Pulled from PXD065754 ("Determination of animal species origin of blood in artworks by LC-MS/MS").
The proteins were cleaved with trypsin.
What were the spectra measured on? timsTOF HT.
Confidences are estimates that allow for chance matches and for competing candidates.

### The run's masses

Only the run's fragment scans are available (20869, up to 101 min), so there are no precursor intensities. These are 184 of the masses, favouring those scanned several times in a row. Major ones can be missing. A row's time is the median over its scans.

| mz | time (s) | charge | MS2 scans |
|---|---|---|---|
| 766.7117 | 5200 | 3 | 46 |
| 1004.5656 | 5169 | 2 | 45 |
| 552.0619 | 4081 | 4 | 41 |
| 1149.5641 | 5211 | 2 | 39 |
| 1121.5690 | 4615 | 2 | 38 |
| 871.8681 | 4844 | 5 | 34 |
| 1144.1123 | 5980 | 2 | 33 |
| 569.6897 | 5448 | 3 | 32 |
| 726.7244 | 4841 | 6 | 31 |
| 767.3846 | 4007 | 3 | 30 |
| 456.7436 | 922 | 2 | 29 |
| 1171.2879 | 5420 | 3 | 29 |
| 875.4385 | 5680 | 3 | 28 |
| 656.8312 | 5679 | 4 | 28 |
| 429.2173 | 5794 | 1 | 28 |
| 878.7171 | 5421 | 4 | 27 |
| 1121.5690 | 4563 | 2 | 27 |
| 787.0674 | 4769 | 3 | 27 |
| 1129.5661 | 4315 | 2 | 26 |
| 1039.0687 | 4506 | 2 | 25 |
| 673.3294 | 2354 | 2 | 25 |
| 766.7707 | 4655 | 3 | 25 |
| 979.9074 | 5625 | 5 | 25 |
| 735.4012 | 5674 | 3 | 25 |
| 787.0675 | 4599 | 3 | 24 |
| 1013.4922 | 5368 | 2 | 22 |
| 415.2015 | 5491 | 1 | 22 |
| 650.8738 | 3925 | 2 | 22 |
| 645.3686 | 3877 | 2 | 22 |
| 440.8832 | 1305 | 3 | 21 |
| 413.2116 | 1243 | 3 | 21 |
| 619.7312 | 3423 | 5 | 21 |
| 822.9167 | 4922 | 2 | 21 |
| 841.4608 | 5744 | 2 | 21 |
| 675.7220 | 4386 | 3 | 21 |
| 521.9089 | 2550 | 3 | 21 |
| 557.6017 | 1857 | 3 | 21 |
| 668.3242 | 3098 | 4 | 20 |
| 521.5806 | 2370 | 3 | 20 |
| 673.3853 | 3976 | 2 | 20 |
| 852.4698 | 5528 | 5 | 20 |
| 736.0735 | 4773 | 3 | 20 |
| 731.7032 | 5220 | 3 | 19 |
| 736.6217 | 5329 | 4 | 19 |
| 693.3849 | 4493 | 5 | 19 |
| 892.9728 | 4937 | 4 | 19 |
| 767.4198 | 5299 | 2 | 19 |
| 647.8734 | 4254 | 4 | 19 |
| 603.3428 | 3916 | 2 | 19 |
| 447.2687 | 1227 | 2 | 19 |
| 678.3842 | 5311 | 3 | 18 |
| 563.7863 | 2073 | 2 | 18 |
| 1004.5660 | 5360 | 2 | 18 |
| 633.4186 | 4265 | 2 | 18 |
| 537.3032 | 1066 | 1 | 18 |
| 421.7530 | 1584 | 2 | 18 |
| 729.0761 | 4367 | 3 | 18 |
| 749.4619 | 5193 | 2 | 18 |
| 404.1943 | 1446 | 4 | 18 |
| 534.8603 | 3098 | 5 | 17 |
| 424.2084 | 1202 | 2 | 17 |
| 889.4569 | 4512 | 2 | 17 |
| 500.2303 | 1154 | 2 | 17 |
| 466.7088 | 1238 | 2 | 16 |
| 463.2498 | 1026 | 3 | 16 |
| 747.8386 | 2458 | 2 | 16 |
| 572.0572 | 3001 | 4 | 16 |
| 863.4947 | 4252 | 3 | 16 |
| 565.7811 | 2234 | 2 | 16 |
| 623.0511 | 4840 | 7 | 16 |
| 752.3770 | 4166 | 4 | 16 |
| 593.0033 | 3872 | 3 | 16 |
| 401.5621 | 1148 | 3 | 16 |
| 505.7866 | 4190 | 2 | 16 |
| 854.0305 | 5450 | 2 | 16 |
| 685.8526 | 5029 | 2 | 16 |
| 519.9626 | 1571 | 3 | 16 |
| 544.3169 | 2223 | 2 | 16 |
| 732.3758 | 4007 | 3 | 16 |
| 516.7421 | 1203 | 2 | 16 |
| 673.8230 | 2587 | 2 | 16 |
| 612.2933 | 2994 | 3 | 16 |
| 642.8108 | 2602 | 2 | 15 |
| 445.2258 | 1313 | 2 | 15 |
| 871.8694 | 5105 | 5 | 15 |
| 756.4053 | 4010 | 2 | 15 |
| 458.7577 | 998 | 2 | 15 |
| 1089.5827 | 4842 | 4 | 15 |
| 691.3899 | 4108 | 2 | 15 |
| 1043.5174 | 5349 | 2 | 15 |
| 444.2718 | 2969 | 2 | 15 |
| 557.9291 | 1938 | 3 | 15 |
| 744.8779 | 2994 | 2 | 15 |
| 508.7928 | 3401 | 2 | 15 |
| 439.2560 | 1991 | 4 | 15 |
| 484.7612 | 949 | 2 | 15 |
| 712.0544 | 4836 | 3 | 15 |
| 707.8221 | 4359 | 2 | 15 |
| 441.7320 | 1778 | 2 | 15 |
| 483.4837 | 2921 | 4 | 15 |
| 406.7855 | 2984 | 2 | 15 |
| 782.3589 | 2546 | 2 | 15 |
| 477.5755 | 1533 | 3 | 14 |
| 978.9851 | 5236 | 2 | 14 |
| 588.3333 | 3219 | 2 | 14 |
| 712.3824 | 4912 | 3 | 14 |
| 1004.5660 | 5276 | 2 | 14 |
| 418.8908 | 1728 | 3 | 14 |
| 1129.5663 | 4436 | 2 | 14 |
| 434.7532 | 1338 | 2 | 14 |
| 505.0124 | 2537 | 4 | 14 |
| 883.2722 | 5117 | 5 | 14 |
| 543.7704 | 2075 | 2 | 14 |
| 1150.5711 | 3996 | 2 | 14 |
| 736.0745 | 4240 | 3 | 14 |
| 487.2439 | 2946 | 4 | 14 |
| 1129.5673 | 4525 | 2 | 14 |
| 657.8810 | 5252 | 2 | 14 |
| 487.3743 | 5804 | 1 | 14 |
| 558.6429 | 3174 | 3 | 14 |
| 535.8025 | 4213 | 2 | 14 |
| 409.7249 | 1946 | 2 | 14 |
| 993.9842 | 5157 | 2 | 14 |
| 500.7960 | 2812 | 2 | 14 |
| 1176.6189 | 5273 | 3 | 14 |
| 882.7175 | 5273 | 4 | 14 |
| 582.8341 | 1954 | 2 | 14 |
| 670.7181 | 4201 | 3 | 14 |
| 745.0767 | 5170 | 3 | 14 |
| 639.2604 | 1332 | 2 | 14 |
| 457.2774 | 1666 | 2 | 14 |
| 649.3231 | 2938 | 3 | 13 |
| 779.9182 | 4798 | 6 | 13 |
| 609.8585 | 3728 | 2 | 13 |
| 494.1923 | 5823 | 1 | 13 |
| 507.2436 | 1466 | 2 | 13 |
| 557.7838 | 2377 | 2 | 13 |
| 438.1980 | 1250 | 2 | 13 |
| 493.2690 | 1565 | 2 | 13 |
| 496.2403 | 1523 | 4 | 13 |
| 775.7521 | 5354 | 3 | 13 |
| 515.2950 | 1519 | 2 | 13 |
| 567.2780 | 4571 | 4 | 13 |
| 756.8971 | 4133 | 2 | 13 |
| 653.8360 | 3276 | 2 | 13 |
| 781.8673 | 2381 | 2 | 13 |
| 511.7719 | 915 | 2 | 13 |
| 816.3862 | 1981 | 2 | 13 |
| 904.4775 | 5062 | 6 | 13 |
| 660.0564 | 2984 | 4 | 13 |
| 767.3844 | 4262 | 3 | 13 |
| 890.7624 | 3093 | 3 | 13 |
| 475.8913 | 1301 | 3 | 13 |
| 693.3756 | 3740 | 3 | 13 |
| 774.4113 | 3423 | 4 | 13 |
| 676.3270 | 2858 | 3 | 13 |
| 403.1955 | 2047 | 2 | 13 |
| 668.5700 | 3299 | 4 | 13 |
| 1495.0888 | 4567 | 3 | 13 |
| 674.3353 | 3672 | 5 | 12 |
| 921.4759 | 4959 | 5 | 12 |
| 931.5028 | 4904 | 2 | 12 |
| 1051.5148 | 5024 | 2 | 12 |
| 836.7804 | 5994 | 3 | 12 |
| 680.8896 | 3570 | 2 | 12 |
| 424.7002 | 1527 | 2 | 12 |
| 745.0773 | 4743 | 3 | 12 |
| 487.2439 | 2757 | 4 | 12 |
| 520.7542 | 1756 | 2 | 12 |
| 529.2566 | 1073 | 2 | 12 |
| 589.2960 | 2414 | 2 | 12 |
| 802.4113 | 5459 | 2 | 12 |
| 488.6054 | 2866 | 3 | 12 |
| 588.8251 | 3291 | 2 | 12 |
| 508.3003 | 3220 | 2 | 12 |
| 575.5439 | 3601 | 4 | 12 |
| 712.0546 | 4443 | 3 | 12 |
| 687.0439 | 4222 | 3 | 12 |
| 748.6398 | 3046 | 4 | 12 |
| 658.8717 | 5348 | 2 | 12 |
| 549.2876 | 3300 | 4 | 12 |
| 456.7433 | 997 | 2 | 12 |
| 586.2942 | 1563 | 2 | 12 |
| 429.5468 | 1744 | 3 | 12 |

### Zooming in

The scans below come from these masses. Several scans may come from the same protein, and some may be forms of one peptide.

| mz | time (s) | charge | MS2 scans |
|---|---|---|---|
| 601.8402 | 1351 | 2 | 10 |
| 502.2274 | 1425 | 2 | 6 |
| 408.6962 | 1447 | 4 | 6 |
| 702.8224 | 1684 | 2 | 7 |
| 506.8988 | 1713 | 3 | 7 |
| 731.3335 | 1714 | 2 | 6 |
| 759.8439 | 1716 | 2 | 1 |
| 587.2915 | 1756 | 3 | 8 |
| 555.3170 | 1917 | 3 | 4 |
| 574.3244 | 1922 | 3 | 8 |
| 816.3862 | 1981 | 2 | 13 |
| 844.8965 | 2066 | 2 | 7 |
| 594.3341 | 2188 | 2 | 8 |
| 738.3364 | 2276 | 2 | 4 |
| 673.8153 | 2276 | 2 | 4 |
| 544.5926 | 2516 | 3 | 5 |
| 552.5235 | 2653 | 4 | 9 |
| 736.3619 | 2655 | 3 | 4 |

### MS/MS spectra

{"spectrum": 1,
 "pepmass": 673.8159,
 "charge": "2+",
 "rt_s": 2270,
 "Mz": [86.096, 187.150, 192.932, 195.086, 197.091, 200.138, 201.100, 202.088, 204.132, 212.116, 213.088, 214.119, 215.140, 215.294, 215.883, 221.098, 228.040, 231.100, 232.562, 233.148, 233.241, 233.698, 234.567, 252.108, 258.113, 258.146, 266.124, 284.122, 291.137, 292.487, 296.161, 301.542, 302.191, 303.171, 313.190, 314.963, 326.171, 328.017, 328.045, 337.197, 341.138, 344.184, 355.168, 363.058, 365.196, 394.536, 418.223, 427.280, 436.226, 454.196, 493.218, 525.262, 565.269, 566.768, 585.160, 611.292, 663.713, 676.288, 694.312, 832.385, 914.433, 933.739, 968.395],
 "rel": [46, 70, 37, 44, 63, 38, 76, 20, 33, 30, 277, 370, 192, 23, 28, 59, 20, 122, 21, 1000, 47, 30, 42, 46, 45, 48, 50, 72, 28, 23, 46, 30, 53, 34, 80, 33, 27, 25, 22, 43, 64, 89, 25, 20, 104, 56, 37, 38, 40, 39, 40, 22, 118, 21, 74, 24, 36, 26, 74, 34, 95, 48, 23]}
Likeliest peptide: IGGHAEEYGAETL, probability 0.99
Peak assignments:
86.096: immonium L/I
200.138: a3
215.140: y2-H2O
233.148: y2
252.108: int. GGH
266.124: int. GHA
337.197: a4
344.184: y3-H2O
365.196: b4
418.223: b5-H2O
436.226: b5
493.218: b10^2+
565.269: b6
694.312: b7

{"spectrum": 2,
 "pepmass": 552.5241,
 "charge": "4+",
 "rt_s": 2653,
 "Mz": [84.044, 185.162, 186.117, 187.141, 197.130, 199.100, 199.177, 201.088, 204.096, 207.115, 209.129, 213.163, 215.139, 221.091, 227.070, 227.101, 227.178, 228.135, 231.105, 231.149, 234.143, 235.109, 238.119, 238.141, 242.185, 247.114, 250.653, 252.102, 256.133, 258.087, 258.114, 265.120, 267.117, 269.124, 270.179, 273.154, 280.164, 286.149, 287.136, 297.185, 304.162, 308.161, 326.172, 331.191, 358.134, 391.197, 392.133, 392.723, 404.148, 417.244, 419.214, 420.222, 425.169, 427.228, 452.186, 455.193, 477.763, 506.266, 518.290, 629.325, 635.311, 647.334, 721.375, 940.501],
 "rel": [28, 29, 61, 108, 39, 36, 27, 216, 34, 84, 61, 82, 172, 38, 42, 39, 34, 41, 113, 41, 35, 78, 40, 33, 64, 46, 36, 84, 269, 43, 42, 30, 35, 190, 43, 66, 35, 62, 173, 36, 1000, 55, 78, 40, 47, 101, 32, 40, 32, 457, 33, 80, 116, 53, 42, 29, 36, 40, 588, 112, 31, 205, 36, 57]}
Likeliest peptide: [+57.0215]-GVFSKIGGHAEEYGAETLER, probability 0.30; anything else, probability 0.70
Peak assignments:
84.044: immonium E-H2O
187.141: int. TL-CO
197.130: int. TL-H2O
201.088: int. AE
209.129: y3^2+
215.139: int. TL
221.091: int. YG
228.135: int. IGG
235.109: int. FS
242.185: int. KI
286.149: y2-H2O
287.136: y2-NH3
304.162: y2
417.244: y3
506.266: b10^2+
518.290: y4
629.325: y5-H2O
635.311: b12^2+
647.334: y5
940.501: b9

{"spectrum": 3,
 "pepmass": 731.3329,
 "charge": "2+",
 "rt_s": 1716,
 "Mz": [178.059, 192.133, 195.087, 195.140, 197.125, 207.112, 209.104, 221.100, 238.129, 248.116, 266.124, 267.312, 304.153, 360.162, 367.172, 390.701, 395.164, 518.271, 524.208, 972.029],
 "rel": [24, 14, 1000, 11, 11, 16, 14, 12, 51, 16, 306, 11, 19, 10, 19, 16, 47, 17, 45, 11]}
Likeliest peptide: GHAEEYGAETLER, probability 0.50; anything else, probability 0.50
Peak assignments:
195.087: b2
209.104: int. HA
238.129: a3
248.116: b3-H2O
266.124: b3
367.172: a4
395.164: b4
524.208: b5

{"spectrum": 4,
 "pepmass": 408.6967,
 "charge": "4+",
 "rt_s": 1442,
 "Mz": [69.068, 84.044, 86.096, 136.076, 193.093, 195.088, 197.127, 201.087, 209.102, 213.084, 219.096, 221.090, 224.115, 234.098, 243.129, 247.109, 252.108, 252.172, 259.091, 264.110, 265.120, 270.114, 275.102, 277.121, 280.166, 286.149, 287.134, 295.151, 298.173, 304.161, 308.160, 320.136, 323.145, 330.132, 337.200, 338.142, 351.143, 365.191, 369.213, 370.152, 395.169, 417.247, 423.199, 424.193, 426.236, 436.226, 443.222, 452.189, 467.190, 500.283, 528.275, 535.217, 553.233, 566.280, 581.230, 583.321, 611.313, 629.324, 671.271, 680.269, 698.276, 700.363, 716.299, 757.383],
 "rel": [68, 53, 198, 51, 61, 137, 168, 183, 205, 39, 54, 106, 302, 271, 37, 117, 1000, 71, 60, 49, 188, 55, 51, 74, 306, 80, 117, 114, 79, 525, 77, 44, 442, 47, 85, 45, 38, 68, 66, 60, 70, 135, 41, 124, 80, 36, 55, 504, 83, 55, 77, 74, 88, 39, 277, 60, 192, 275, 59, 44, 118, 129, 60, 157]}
Likeliest peptide: IGGHAEEYGAETLER, probability 0.90
Peak assignments:
84.044: immonium E-H2O
86.096: immonium L/I
136.076: immonium Y
252.108: int. GGH
286.149: y2-H2O
287.134: y2-NH3
304.161: y2
323.145: int. GGHA
330.132: int. AEE
337.200: a4
365.191: b4
395.169: int. GHAE
417.247: y3
436.226: b5
467.190: int. HAEE
500.283: y4-H2O
629.324: y5-H2O
700.363: y6-H2O
757.383: y7-H2O

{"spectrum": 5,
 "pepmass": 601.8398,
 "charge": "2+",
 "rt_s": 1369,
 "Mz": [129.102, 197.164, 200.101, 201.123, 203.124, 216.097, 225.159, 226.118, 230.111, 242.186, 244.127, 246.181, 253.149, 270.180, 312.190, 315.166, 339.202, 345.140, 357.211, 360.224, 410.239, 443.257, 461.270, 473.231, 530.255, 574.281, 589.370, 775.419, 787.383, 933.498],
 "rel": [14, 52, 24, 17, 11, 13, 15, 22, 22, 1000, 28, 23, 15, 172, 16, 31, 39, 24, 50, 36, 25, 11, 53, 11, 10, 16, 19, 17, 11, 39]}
Likeliest peptide: [+57.0215]-VLSAADKTNVK, probability 0.70; anything else, probability 0.30
Peak assignments:
129.102: a1
201.123: int. LS
216.097: int. TN
230.111: int. SAA
242.186: a2
244.127: int. DK
246.181: y2
270.180: b2
315.166: int. ADK
339.202: b3-H2O
345.140: int. SAAD
357.211: b3
360.224: y3
410.239: b4-H2O
443.257: y4-H2O
461.270: y4
589.370: y5
775.419: y7
933.498: y9

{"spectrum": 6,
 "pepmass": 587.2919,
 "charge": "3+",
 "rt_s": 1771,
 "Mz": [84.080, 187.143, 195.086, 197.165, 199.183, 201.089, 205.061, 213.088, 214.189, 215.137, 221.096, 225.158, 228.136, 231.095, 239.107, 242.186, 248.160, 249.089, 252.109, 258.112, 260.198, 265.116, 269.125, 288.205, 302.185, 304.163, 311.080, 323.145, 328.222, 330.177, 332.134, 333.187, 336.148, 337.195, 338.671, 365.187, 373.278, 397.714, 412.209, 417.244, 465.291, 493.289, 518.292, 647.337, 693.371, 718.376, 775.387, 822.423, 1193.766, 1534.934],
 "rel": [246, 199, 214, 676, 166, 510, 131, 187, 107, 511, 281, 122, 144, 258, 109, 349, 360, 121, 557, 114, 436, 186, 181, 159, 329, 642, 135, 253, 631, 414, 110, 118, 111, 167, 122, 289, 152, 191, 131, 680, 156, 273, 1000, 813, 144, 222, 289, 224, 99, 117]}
Relative to scan 4, this peptide measures about 128.10 Da heavier. Shared peaks include scan 4's y2 and y3. Moved by the same mass: that scan's b4 to 493.289 (b5 here).
Likeliest peptide: KIGGHAEEYGAETLER, probability 0.99
Peak assignments:
84.080: immonium K-NH3
214.189: a2
225.158: b2-NH3
228.136: int. IGG
242.186: b2
252.109: int. GGH
304.163: y2
323.145: int. GGHA
338.671: b7-NH3^2+
417.244: y3
465.291: a5
493.289: b5
518.292: y4
647.337: y5
693.371: b7
718.376: y6
775.387: y7
822.423: b8

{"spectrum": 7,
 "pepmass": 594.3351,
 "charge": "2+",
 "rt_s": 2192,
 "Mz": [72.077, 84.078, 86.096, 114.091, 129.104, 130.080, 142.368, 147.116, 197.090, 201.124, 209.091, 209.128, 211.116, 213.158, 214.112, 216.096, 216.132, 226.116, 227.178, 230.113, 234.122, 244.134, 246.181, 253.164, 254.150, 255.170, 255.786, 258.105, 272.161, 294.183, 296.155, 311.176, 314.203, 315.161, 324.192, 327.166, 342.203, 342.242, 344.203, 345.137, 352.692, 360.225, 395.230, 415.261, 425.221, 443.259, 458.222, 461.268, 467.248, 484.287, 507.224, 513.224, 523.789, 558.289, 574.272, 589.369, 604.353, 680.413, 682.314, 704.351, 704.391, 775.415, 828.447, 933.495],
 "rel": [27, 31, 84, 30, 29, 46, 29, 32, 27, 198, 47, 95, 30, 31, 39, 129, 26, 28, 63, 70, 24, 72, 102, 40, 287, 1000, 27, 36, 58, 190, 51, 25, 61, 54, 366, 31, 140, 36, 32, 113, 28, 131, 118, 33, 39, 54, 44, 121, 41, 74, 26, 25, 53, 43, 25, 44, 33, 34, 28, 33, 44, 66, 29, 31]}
Likeliest peptide: [+42.0106]-VLSAADKTNVK, probability 0.99
Peak assignments:
86.096: immonium L/I
114.091: a1
129.104: y1-H2O
201.124: int. LS
216.096: int. TN
227.178: a2
230.113: int. SAA
246.181: y2
254.150: int. LSA-H2O
255.170: b2
272.161: int. LSA
314.203: a3
324.192: b3-H2O
342.203: b3
345.137: int. SAAD
360.225: y3
395.230: b4-H2O
443.259: y4-H2O
461.268: y4
467.248: y9^2+
523.789: y10^2+
589.369: y5
704.391: y6
828.447: b8
933.495: y9

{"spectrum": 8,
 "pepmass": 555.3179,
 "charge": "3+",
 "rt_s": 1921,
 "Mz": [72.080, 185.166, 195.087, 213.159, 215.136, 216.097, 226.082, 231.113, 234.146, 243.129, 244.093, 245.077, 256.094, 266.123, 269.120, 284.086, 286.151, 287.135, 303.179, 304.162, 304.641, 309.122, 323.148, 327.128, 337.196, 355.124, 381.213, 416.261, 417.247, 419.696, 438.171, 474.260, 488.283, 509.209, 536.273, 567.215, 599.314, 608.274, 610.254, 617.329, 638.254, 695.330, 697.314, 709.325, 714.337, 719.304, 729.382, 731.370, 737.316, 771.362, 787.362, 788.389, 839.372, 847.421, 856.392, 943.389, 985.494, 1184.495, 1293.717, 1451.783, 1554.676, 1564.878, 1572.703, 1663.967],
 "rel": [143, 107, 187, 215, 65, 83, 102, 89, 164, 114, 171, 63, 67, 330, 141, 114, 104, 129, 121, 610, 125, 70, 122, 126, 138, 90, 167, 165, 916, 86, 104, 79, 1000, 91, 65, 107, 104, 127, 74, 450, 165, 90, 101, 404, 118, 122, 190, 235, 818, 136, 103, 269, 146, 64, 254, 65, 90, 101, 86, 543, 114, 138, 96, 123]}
Likeliest peptide: VLSAADKTNVKGVFSK, probability 0.90
Peak assignments:
72.080: immonium V
185.166: a2
213.159: b2
234.146: y2
381.213: y3
1293.717: y12
1451.783: y14
1564.878: y15

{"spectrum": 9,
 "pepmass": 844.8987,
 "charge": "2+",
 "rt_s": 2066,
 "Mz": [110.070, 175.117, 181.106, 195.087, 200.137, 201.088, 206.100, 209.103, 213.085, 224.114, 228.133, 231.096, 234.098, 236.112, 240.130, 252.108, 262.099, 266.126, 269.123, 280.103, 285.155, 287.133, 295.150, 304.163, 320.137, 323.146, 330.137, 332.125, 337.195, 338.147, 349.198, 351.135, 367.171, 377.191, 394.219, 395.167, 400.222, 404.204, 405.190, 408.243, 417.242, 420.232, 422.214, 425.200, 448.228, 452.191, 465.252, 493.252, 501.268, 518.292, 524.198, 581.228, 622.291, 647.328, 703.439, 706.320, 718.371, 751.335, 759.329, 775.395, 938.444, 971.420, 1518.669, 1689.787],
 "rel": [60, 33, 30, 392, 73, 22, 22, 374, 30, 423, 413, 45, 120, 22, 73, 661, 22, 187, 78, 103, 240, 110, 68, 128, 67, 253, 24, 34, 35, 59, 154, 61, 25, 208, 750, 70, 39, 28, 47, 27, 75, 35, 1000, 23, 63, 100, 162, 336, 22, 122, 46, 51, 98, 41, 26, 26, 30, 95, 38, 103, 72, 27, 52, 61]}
Relative to scan 4, the neutral mass is about 57.03 Da heavier. Shared peaks include that scan's y2 and y3. Moved by the same mass: that scan's b4 to 422.214, b5 to 493.252.
Likeliest peptide: [+57.0215]-IGGHAEEYGAETLER, probability 0.85; anything else, probability 0.15
Peak assignments:
110.070: immonium H
175.117: y1
200.137: a2
228.133: b2
252.108: int. GGH
266.126: int. GHA
285.155: b3
287.133: y2-NH3
304.163: y2
320.137: int. HAE-H2O
323.146: int. GGHA
338.147: int. HAE
367.171: b7-H2O^2+
394.219: a4
395.167: int. GHAE
400.222: y3-NH3
404.204: b4-H2O
417.242: y3
422.214: b4
465.252: a5
493.252: b5
501.268: y4-NH3
518.292: y4
622.291: b6
647.328: y5
718.371: y6
751.335: b7
775.395: y7
938.444: y8
971.420: b9
1518.669: y14

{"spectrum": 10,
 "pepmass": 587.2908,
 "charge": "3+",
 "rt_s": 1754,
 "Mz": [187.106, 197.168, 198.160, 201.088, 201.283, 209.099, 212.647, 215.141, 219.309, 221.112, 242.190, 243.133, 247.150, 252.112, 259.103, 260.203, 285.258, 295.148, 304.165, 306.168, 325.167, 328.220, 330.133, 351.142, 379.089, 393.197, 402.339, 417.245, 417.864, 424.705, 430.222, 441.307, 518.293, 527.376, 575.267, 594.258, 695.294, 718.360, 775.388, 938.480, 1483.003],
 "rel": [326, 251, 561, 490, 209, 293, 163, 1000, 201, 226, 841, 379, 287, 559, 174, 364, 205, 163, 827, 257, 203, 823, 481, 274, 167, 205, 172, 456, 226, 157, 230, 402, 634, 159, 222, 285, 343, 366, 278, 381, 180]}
The same precursor as scan 6 and at about the same time. Shared peaks include scan 6's b2, y2, y3, y4, y6 and y7.
Likeliest peptide: KIGGHAEEYGAETLER, probability 0.80; anything else, probability 0.20
Peak assignments:
242.190: b2
247.150: b5^2+
304.165: y2
417.245: y3
518.293: y4
718.360: y6
775.388: y7

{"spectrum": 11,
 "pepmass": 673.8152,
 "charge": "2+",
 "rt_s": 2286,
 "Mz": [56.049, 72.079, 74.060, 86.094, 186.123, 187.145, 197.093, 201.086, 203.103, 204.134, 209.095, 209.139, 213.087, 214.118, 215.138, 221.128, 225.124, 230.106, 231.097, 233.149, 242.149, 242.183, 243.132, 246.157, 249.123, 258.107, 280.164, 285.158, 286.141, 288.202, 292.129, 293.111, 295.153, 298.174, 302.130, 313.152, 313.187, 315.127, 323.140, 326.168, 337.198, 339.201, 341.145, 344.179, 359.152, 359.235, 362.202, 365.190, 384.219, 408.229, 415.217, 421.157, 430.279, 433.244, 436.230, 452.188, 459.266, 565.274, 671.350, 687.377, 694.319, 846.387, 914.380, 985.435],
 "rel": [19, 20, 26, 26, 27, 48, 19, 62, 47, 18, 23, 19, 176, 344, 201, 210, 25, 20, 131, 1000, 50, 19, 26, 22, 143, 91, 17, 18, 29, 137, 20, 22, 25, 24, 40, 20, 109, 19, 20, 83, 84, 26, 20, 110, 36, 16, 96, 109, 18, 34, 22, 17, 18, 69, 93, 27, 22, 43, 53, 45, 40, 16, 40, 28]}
Same precursor as scan 1 and at about the same time. Shared peaks include that scan's b4, b5, b6, b7 and y2.
Likeliest peptide: IGGHAEEYGAETL, probability 0.99
Peak assignments:
74.060: immonium T
215.138: y2-H2O
233.149: y2
258.107: int. GAE
292.129: int. YGA
337.198: a4
344.179: y3-H2O
365.190: b4
415.217: y4-H2O
436.230: b5
565.274: b6
694.319: b7
985.435: b10

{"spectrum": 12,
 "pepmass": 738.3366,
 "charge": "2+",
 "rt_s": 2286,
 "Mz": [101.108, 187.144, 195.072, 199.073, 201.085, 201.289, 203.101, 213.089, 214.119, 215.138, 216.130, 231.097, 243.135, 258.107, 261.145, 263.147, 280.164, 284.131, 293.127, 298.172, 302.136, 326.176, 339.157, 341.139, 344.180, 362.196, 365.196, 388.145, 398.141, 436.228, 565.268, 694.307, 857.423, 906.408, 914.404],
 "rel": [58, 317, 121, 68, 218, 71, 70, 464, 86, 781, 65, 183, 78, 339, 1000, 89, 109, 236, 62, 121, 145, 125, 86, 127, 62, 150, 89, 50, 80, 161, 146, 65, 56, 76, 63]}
Against scan 1, this peptide measures about 129.04 Da heavier. Recurring here: that scan's b4, b5, b6 and b7. Shifted by that mass: scan 1's y2 to 362.196 (y3 here).
Likeliest peptide: IGGHAEEYGAETLE, probability 0.99
Peak assignments:
243.135: y2-H2O
258.107: int. GAE
261.145: y2
302.136: int. AET
344.180: y3-H2O
362.196: y3
365.196: b4
436.228: b5
565.268: b6
694.307: b7
914.404: b9

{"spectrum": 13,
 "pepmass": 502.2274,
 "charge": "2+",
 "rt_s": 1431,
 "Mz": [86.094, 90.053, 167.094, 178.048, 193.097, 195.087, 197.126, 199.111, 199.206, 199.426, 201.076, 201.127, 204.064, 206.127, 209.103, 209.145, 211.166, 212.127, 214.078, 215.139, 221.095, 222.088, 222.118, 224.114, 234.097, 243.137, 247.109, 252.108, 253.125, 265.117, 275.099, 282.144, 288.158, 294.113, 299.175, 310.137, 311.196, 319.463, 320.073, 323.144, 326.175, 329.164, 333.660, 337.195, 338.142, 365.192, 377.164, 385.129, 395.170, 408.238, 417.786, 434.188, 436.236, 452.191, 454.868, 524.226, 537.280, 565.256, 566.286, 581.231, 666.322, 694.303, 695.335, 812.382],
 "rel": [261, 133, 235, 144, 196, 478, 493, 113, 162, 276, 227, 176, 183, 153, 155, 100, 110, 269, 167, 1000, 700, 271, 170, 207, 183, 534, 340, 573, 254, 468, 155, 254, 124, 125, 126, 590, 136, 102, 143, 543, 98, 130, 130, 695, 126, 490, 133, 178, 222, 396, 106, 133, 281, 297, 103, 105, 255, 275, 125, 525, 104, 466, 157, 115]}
Likeliest peptide: IGGHAEEYGA, probability 0.30; anything else, probability 0.70
Peak assignments:
86.094: immonium L/I
90.053: y1
310.137: y3
337.195: a4
365.192: b4
436.236: b5
694.303: b7

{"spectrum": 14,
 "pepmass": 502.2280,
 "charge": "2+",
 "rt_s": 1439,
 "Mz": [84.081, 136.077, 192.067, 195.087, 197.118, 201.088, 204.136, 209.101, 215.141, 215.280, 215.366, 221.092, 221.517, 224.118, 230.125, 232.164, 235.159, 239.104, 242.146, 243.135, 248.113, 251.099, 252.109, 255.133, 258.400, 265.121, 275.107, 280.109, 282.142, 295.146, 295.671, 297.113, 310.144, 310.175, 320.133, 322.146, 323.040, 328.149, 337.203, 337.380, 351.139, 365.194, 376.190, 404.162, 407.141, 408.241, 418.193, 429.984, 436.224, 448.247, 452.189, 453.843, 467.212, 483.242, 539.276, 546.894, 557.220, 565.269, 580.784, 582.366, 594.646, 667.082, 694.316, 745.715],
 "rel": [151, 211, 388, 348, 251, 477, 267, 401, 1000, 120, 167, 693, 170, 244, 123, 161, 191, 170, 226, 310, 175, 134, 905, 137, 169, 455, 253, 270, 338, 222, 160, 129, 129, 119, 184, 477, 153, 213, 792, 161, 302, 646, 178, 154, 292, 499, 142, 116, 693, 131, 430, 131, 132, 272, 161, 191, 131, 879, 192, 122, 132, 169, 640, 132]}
Relative to scan 11, this peptide measures about 343.17 Da lighter. The peaks in common include scan 11's b4, b5, b6 and b7.
Likeliest peptide: IGGHAEEYGA, probability 0.55; anything else, probability 0.45
Peak assignments:
136.077: immonium Y
310.144: y3
365.194: b4
436.224: b5
565.269: b6
694.316: b7

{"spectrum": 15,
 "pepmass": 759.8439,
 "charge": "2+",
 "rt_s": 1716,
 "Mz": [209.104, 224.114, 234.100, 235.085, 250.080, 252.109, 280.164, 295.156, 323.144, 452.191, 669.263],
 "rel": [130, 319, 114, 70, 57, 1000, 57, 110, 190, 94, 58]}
Compared with scan 9, this peptide measures about 170.11 Da lighter. Shifted by that mass: that scan's b4 to 252.109 (b3 here), b5 to 323.144 (b4 here), b6 to 452.191 (b5 here).
Likeliest peptide: GGHAEEYGAETLER, probability 0.50; anything else, probability 0.50
Peak assignments:
209.104: int. HA
224.114: a3
234.100: b3-H2O
252.109: b3
323.144: b4
452.191: b5

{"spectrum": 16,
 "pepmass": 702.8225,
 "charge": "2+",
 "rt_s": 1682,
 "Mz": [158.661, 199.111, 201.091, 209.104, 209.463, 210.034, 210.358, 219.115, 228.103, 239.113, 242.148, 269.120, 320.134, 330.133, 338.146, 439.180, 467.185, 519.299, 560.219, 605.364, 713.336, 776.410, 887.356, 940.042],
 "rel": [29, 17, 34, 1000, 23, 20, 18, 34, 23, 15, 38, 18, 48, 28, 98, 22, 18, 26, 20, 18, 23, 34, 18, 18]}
Likeliest peptide: HAEEYGAETLER, probability 0.45; anything else, probability 0.55
Peak assignments:
209.104: b2
320.134: b3-H2O
338.146: b3
467.185: b4
887.356: b8

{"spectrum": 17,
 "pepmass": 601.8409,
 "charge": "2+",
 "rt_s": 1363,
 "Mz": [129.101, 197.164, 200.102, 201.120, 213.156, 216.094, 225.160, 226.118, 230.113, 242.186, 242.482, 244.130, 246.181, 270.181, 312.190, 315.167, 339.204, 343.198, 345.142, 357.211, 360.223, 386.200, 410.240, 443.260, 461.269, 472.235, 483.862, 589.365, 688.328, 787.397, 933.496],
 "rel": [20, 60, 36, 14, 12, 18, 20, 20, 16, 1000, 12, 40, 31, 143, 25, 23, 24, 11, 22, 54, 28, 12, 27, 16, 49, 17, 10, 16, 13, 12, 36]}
Relative to scan 7, this peptide measures about 15.01 Da heavier. The peaks in common include scan 7's y2, y3, y4, y5 and y9. Moved by the same mass: that scan's b2 to 270.181, b3 to 357.211.
Likeliest peptide: [+57.0215]-VLSAADKTNVK, probability 0.70; anything else, probability 0.30
Peak assignments:
129.101: a1
230.113: int. SAA
242.186: a2
244.130: int. DK
246.181: y2
270.181: b2
315.167: int. ADK
339.204: b3-H2O
343.198: y3-NH3
357.211: b3
360.223: y3
386.200: int. AADK
410.240: b4-H2O
443.260: y4-H2O
461.269: y4
589.365: y5
933.496: y9

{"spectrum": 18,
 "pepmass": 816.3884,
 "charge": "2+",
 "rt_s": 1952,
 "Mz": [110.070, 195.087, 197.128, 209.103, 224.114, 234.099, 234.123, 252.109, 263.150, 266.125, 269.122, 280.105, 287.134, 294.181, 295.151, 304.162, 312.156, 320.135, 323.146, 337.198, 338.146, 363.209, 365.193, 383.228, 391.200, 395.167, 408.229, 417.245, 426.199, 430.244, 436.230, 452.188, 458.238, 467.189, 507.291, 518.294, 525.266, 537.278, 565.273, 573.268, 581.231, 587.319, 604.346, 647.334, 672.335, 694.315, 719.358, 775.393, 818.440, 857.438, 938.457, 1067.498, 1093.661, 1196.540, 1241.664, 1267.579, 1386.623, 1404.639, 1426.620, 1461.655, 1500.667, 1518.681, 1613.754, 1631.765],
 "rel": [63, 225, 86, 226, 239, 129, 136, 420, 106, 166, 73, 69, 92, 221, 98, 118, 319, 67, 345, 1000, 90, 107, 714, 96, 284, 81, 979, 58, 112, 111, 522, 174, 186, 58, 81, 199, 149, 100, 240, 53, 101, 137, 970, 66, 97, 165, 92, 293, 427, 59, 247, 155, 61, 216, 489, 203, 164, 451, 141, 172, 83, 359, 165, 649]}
Same neutral mass as scan 4, in a different charge state, but 8 min later. Shared peaks include that scan's b4, b5, y2 and y3.
Likeliest peptide: IGGHAEEYGAETLER, probability 0.99
Peak assignments:
110.070: immonium H
252.109: int. GGH
266.125: int. GHA
287.134: y2-NH3
304.162: y2
320.135: int. HAE-H2O
323.146: int. GGHA
337.198: a4
338.146: int. HAE
365.193: b4
395.167: int. GHAE
417.245: y3
436.230: b5
467.189: int. HAEE
518.294: y4
537.278: a6
565.273: b6
647.334: y5
694.315: b7
775.393: y7
938.457: y8
1067.498: y9
1196.540: y10
1267.579: y11
1386.623: y12-H2O
1404.639: y12
1461.655: y13
1500.667: y14-H2O
1518.681: y14
1631.765: precursor

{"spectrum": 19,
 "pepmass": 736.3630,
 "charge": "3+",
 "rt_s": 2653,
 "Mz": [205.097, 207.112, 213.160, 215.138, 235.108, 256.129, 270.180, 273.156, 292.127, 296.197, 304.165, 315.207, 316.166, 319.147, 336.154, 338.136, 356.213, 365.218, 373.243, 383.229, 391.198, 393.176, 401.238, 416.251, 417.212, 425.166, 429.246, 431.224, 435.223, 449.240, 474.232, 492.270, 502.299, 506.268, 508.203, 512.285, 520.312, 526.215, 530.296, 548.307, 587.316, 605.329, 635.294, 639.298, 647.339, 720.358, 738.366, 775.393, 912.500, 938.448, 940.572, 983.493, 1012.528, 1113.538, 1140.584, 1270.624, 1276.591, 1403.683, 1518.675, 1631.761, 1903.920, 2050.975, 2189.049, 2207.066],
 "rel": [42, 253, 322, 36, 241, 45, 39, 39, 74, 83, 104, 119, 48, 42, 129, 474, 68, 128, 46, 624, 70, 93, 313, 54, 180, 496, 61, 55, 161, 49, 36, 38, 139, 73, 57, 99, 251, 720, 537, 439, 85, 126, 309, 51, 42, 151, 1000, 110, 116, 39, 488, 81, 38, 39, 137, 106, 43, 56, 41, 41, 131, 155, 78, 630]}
Likeliest peptide: GVFSK[+57.0215]IGGHAEEYGAETLER, probability 0.35; anything else, probability 0.65
Peak assignments:
304.165: b3
391.198: b4
506.268: b10^2+
647.339: y5
775.393: y7
938.448: y8
1140.584: b11
1518.675: y14
1631.761: y15
1903.920: b18
2050.975: y18
2207.066: precursor

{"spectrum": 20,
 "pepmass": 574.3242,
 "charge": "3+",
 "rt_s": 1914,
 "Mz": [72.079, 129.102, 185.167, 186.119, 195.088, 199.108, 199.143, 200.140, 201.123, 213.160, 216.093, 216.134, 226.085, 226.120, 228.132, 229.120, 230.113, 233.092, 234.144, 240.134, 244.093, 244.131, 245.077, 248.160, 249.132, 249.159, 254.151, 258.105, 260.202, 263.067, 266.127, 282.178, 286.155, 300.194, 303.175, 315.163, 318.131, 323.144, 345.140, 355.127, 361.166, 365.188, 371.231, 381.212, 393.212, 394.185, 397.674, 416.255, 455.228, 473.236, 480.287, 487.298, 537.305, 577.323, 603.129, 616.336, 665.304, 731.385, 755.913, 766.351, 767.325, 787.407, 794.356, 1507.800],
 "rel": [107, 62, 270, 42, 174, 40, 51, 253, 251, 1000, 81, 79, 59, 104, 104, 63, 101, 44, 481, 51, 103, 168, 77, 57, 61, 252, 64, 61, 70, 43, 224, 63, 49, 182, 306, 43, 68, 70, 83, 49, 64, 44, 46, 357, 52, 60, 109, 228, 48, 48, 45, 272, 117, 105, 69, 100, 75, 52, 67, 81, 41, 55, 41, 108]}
Likeliest peptide: VLSAADKTNVK[+57.0215]GVFSK, probability 0.15; VLSAADK[+57.0215]TNVKGVFSK, probability 0.15; VLSAAD[+57.0215]KTNVKGVFSK, probability 0.10; anything else, probability 0.60
Same sequence; the site is what is uncertain.
Peak assignments, taking the likeliest candidate:
72.079: immonium V
129.102: y1-H2O
185.167: a2
213.160: b2
216.134: y2-H2O
230.113: int. SAA
234.144: y2
282.178: b3-H2O
300.194: b3
345.140: int. SAAD
371.231: b4
381.212: y3
480.287: y4
537.305: y5

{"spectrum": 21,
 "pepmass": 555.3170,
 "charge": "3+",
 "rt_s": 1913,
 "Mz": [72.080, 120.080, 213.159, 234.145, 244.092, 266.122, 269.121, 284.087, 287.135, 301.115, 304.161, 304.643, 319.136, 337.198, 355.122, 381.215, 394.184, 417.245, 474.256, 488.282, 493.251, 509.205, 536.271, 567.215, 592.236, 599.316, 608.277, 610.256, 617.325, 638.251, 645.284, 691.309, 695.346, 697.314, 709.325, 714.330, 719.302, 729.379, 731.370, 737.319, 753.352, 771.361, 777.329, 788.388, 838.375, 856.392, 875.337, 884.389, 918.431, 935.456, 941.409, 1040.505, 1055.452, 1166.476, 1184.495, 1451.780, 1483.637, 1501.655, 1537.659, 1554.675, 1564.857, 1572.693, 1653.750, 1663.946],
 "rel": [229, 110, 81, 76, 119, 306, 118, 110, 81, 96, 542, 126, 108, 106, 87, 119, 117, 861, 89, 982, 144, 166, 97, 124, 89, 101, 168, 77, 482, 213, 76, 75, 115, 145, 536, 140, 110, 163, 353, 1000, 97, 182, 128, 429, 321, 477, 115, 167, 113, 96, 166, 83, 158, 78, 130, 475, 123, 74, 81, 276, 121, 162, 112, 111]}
Same precursor as scan 8 and at about the same time. Recurring here: that scan's b2, y2, y3, y14 and y15.
Likeliest peptide: VLSAADKTNVKGVFSK, probability 0.90
Peak assignments:
72.080: immonium V
120.080: immonium F
213.159: b2
234.145: y2
381.215: y3
1451.780: y14
1564.857: y15

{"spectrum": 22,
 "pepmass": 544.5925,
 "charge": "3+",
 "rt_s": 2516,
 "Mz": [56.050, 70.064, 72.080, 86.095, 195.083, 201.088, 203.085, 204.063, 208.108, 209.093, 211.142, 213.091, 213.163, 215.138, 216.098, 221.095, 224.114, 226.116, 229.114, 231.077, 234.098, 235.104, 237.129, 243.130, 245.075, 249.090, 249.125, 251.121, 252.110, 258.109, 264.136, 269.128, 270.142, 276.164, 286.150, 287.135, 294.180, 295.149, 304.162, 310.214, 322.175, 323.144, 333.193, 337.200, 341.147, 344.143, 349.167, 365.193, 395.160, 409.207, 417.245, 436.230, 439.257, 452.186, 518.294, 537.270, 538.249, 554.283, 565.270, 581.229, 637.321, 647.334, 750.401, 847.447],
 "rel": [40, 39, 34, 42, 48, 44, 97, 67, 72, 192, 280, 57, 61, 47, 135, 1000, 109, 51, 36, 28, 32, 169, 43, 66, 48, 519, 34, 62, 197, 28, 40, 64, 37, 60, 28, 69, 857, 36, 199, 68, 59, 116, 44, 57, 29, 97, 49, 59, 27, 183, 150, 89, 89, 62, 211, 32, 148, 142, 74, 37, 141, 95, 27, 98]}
Same neutral mass as scan 4, in a different charge state, but 18 min later. Shared peaks include scan 4's b4, b5, y2 and y3.
Likeliest peptide: IGGHAEEYGAETLER, probability 0.90
Peak assignments:
86.095: immonium L/I
286.150: y2-H2O
287.135: y2-NH3
304.162: y2
337.200: a4
365.193: b4
417.245: y3
436.230: b5
518.294: y4
565.270: b6
647.334: y5

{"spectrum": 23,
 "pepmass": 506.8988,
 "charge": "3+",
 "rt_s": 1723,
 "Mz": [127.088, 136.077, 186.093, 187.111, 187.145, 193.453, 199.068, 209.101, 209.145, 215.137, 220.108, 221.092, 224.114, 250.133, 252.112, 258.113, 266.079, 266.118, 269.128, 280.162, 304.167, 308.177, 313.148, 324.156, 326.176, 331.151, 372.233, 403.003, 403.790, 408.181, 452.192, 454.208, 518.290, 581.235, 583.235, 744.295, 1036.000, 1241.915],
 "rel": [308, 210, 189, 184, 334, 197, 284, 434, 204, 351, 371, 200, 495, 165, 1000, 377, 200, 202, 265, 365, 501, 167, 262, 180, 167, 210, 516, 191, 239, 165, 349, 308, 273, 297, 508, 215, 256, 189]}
Relative to scan 22, the neutral mass is about 113.08 Da lighter. The peaks in common include scan 22's y2 and y4. Shifted by that mass: scan 22's b4 to 252.112 (b3 here), b6 to 452.192 (b5 here).
Likeliest peptide: GGHAEEYGAETLER, probability 0.85; anything else, probability 0.15
Peak assignments:
136.077: immonium Y
224.114: a3
252.112: b3
304.167: y2
452.192: b5
518.290: y4
581.235: b6
744.295: b7

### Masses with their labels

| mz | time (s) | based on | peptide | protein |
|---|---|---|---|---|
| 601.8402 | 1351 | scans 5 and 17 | [+57.0215]-VLSAADKTNVK (uncertain) | HBA2 (or a close relative), if the peptide is right |
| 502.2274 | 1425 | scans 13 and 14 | IGGHAEEYGA (uncertain) | HBA2 (or a close relative), if the peptide is right |
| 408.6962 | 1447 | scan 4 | IGGHAEEYGAETLER | HBA2 (or a close relative) |
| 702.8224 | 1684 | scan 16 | HAEEYGAETLER (only a guess) | HBA2 (or a close relative), if the peptide is right |
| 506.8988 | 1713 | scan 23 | GGHAEEYGAETLER | HBA2 (or a close relative) |
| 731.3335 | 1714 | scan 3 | GHAEEYGAETLER (uncertain) | HBA2 (or a close relative), if the peptide is right |
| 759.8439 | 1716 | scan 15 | GGHAEEYGAETLER (uncertain) | HBA2 (or a close relative), if the peptide is right |
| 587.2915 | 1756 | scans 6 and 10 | KIGGHAEEYGAETLER | HBA2 (or a close relative) |
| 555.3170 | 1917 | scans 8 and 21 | VLSAADKTNVKGVFSK | HBA2 (or a close relative) |
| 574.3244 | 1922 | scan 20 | VLSAADKTNVK[+57.0215]GVFSK (only a guess) | HBA2 (or a close relative), if the peptide is right |
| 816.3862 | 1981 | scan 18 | IGGHAEEYGAETLER | HBA2 (or a close relative) |
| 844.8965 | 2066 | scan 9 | [+57.0215]-IGGHAEEYGAETLER | HBA2 (or a close relative) |
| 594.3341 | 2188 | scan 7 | [+42.0106]-VLSAADKTNVK | HBA2 (or a close relative) |
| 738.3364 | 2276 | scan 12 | IGGHAEEYGAETLE | HBA2 (or a close relative) |
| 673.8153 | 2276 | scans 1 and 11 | IGGHAEEYGAETL | HBA2 (or a close relative) |
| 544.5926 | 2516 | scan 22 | IGGHAEEYGAETLER | HBA2 (or a close relative) |
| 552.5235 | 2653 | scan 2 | [+57.0215]-GVFSKIGGHAEEYGAETLER (only a guess) | HBA2 (or a close relative), if the peptide is right |
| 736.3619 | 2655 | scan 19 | GVFSK[+57.0215]IGGHAEEYGAETLER (only a guess) | HBA2 (or a close relative), if the peptide is right |

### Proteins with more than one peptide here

- Scans 1, 4, 6, 7, 8, 9, 11, 12, 18, 21, 22 and 23: 7 peptides of Hemoglobin subunit alpha-A (HBA2, C7EJZ1). These scans cover residues 2-32 of its 142 residues. Scans 2, 3, 5, 10, 13, 14, 15, 16, 17, 19 and 20 may belong here too.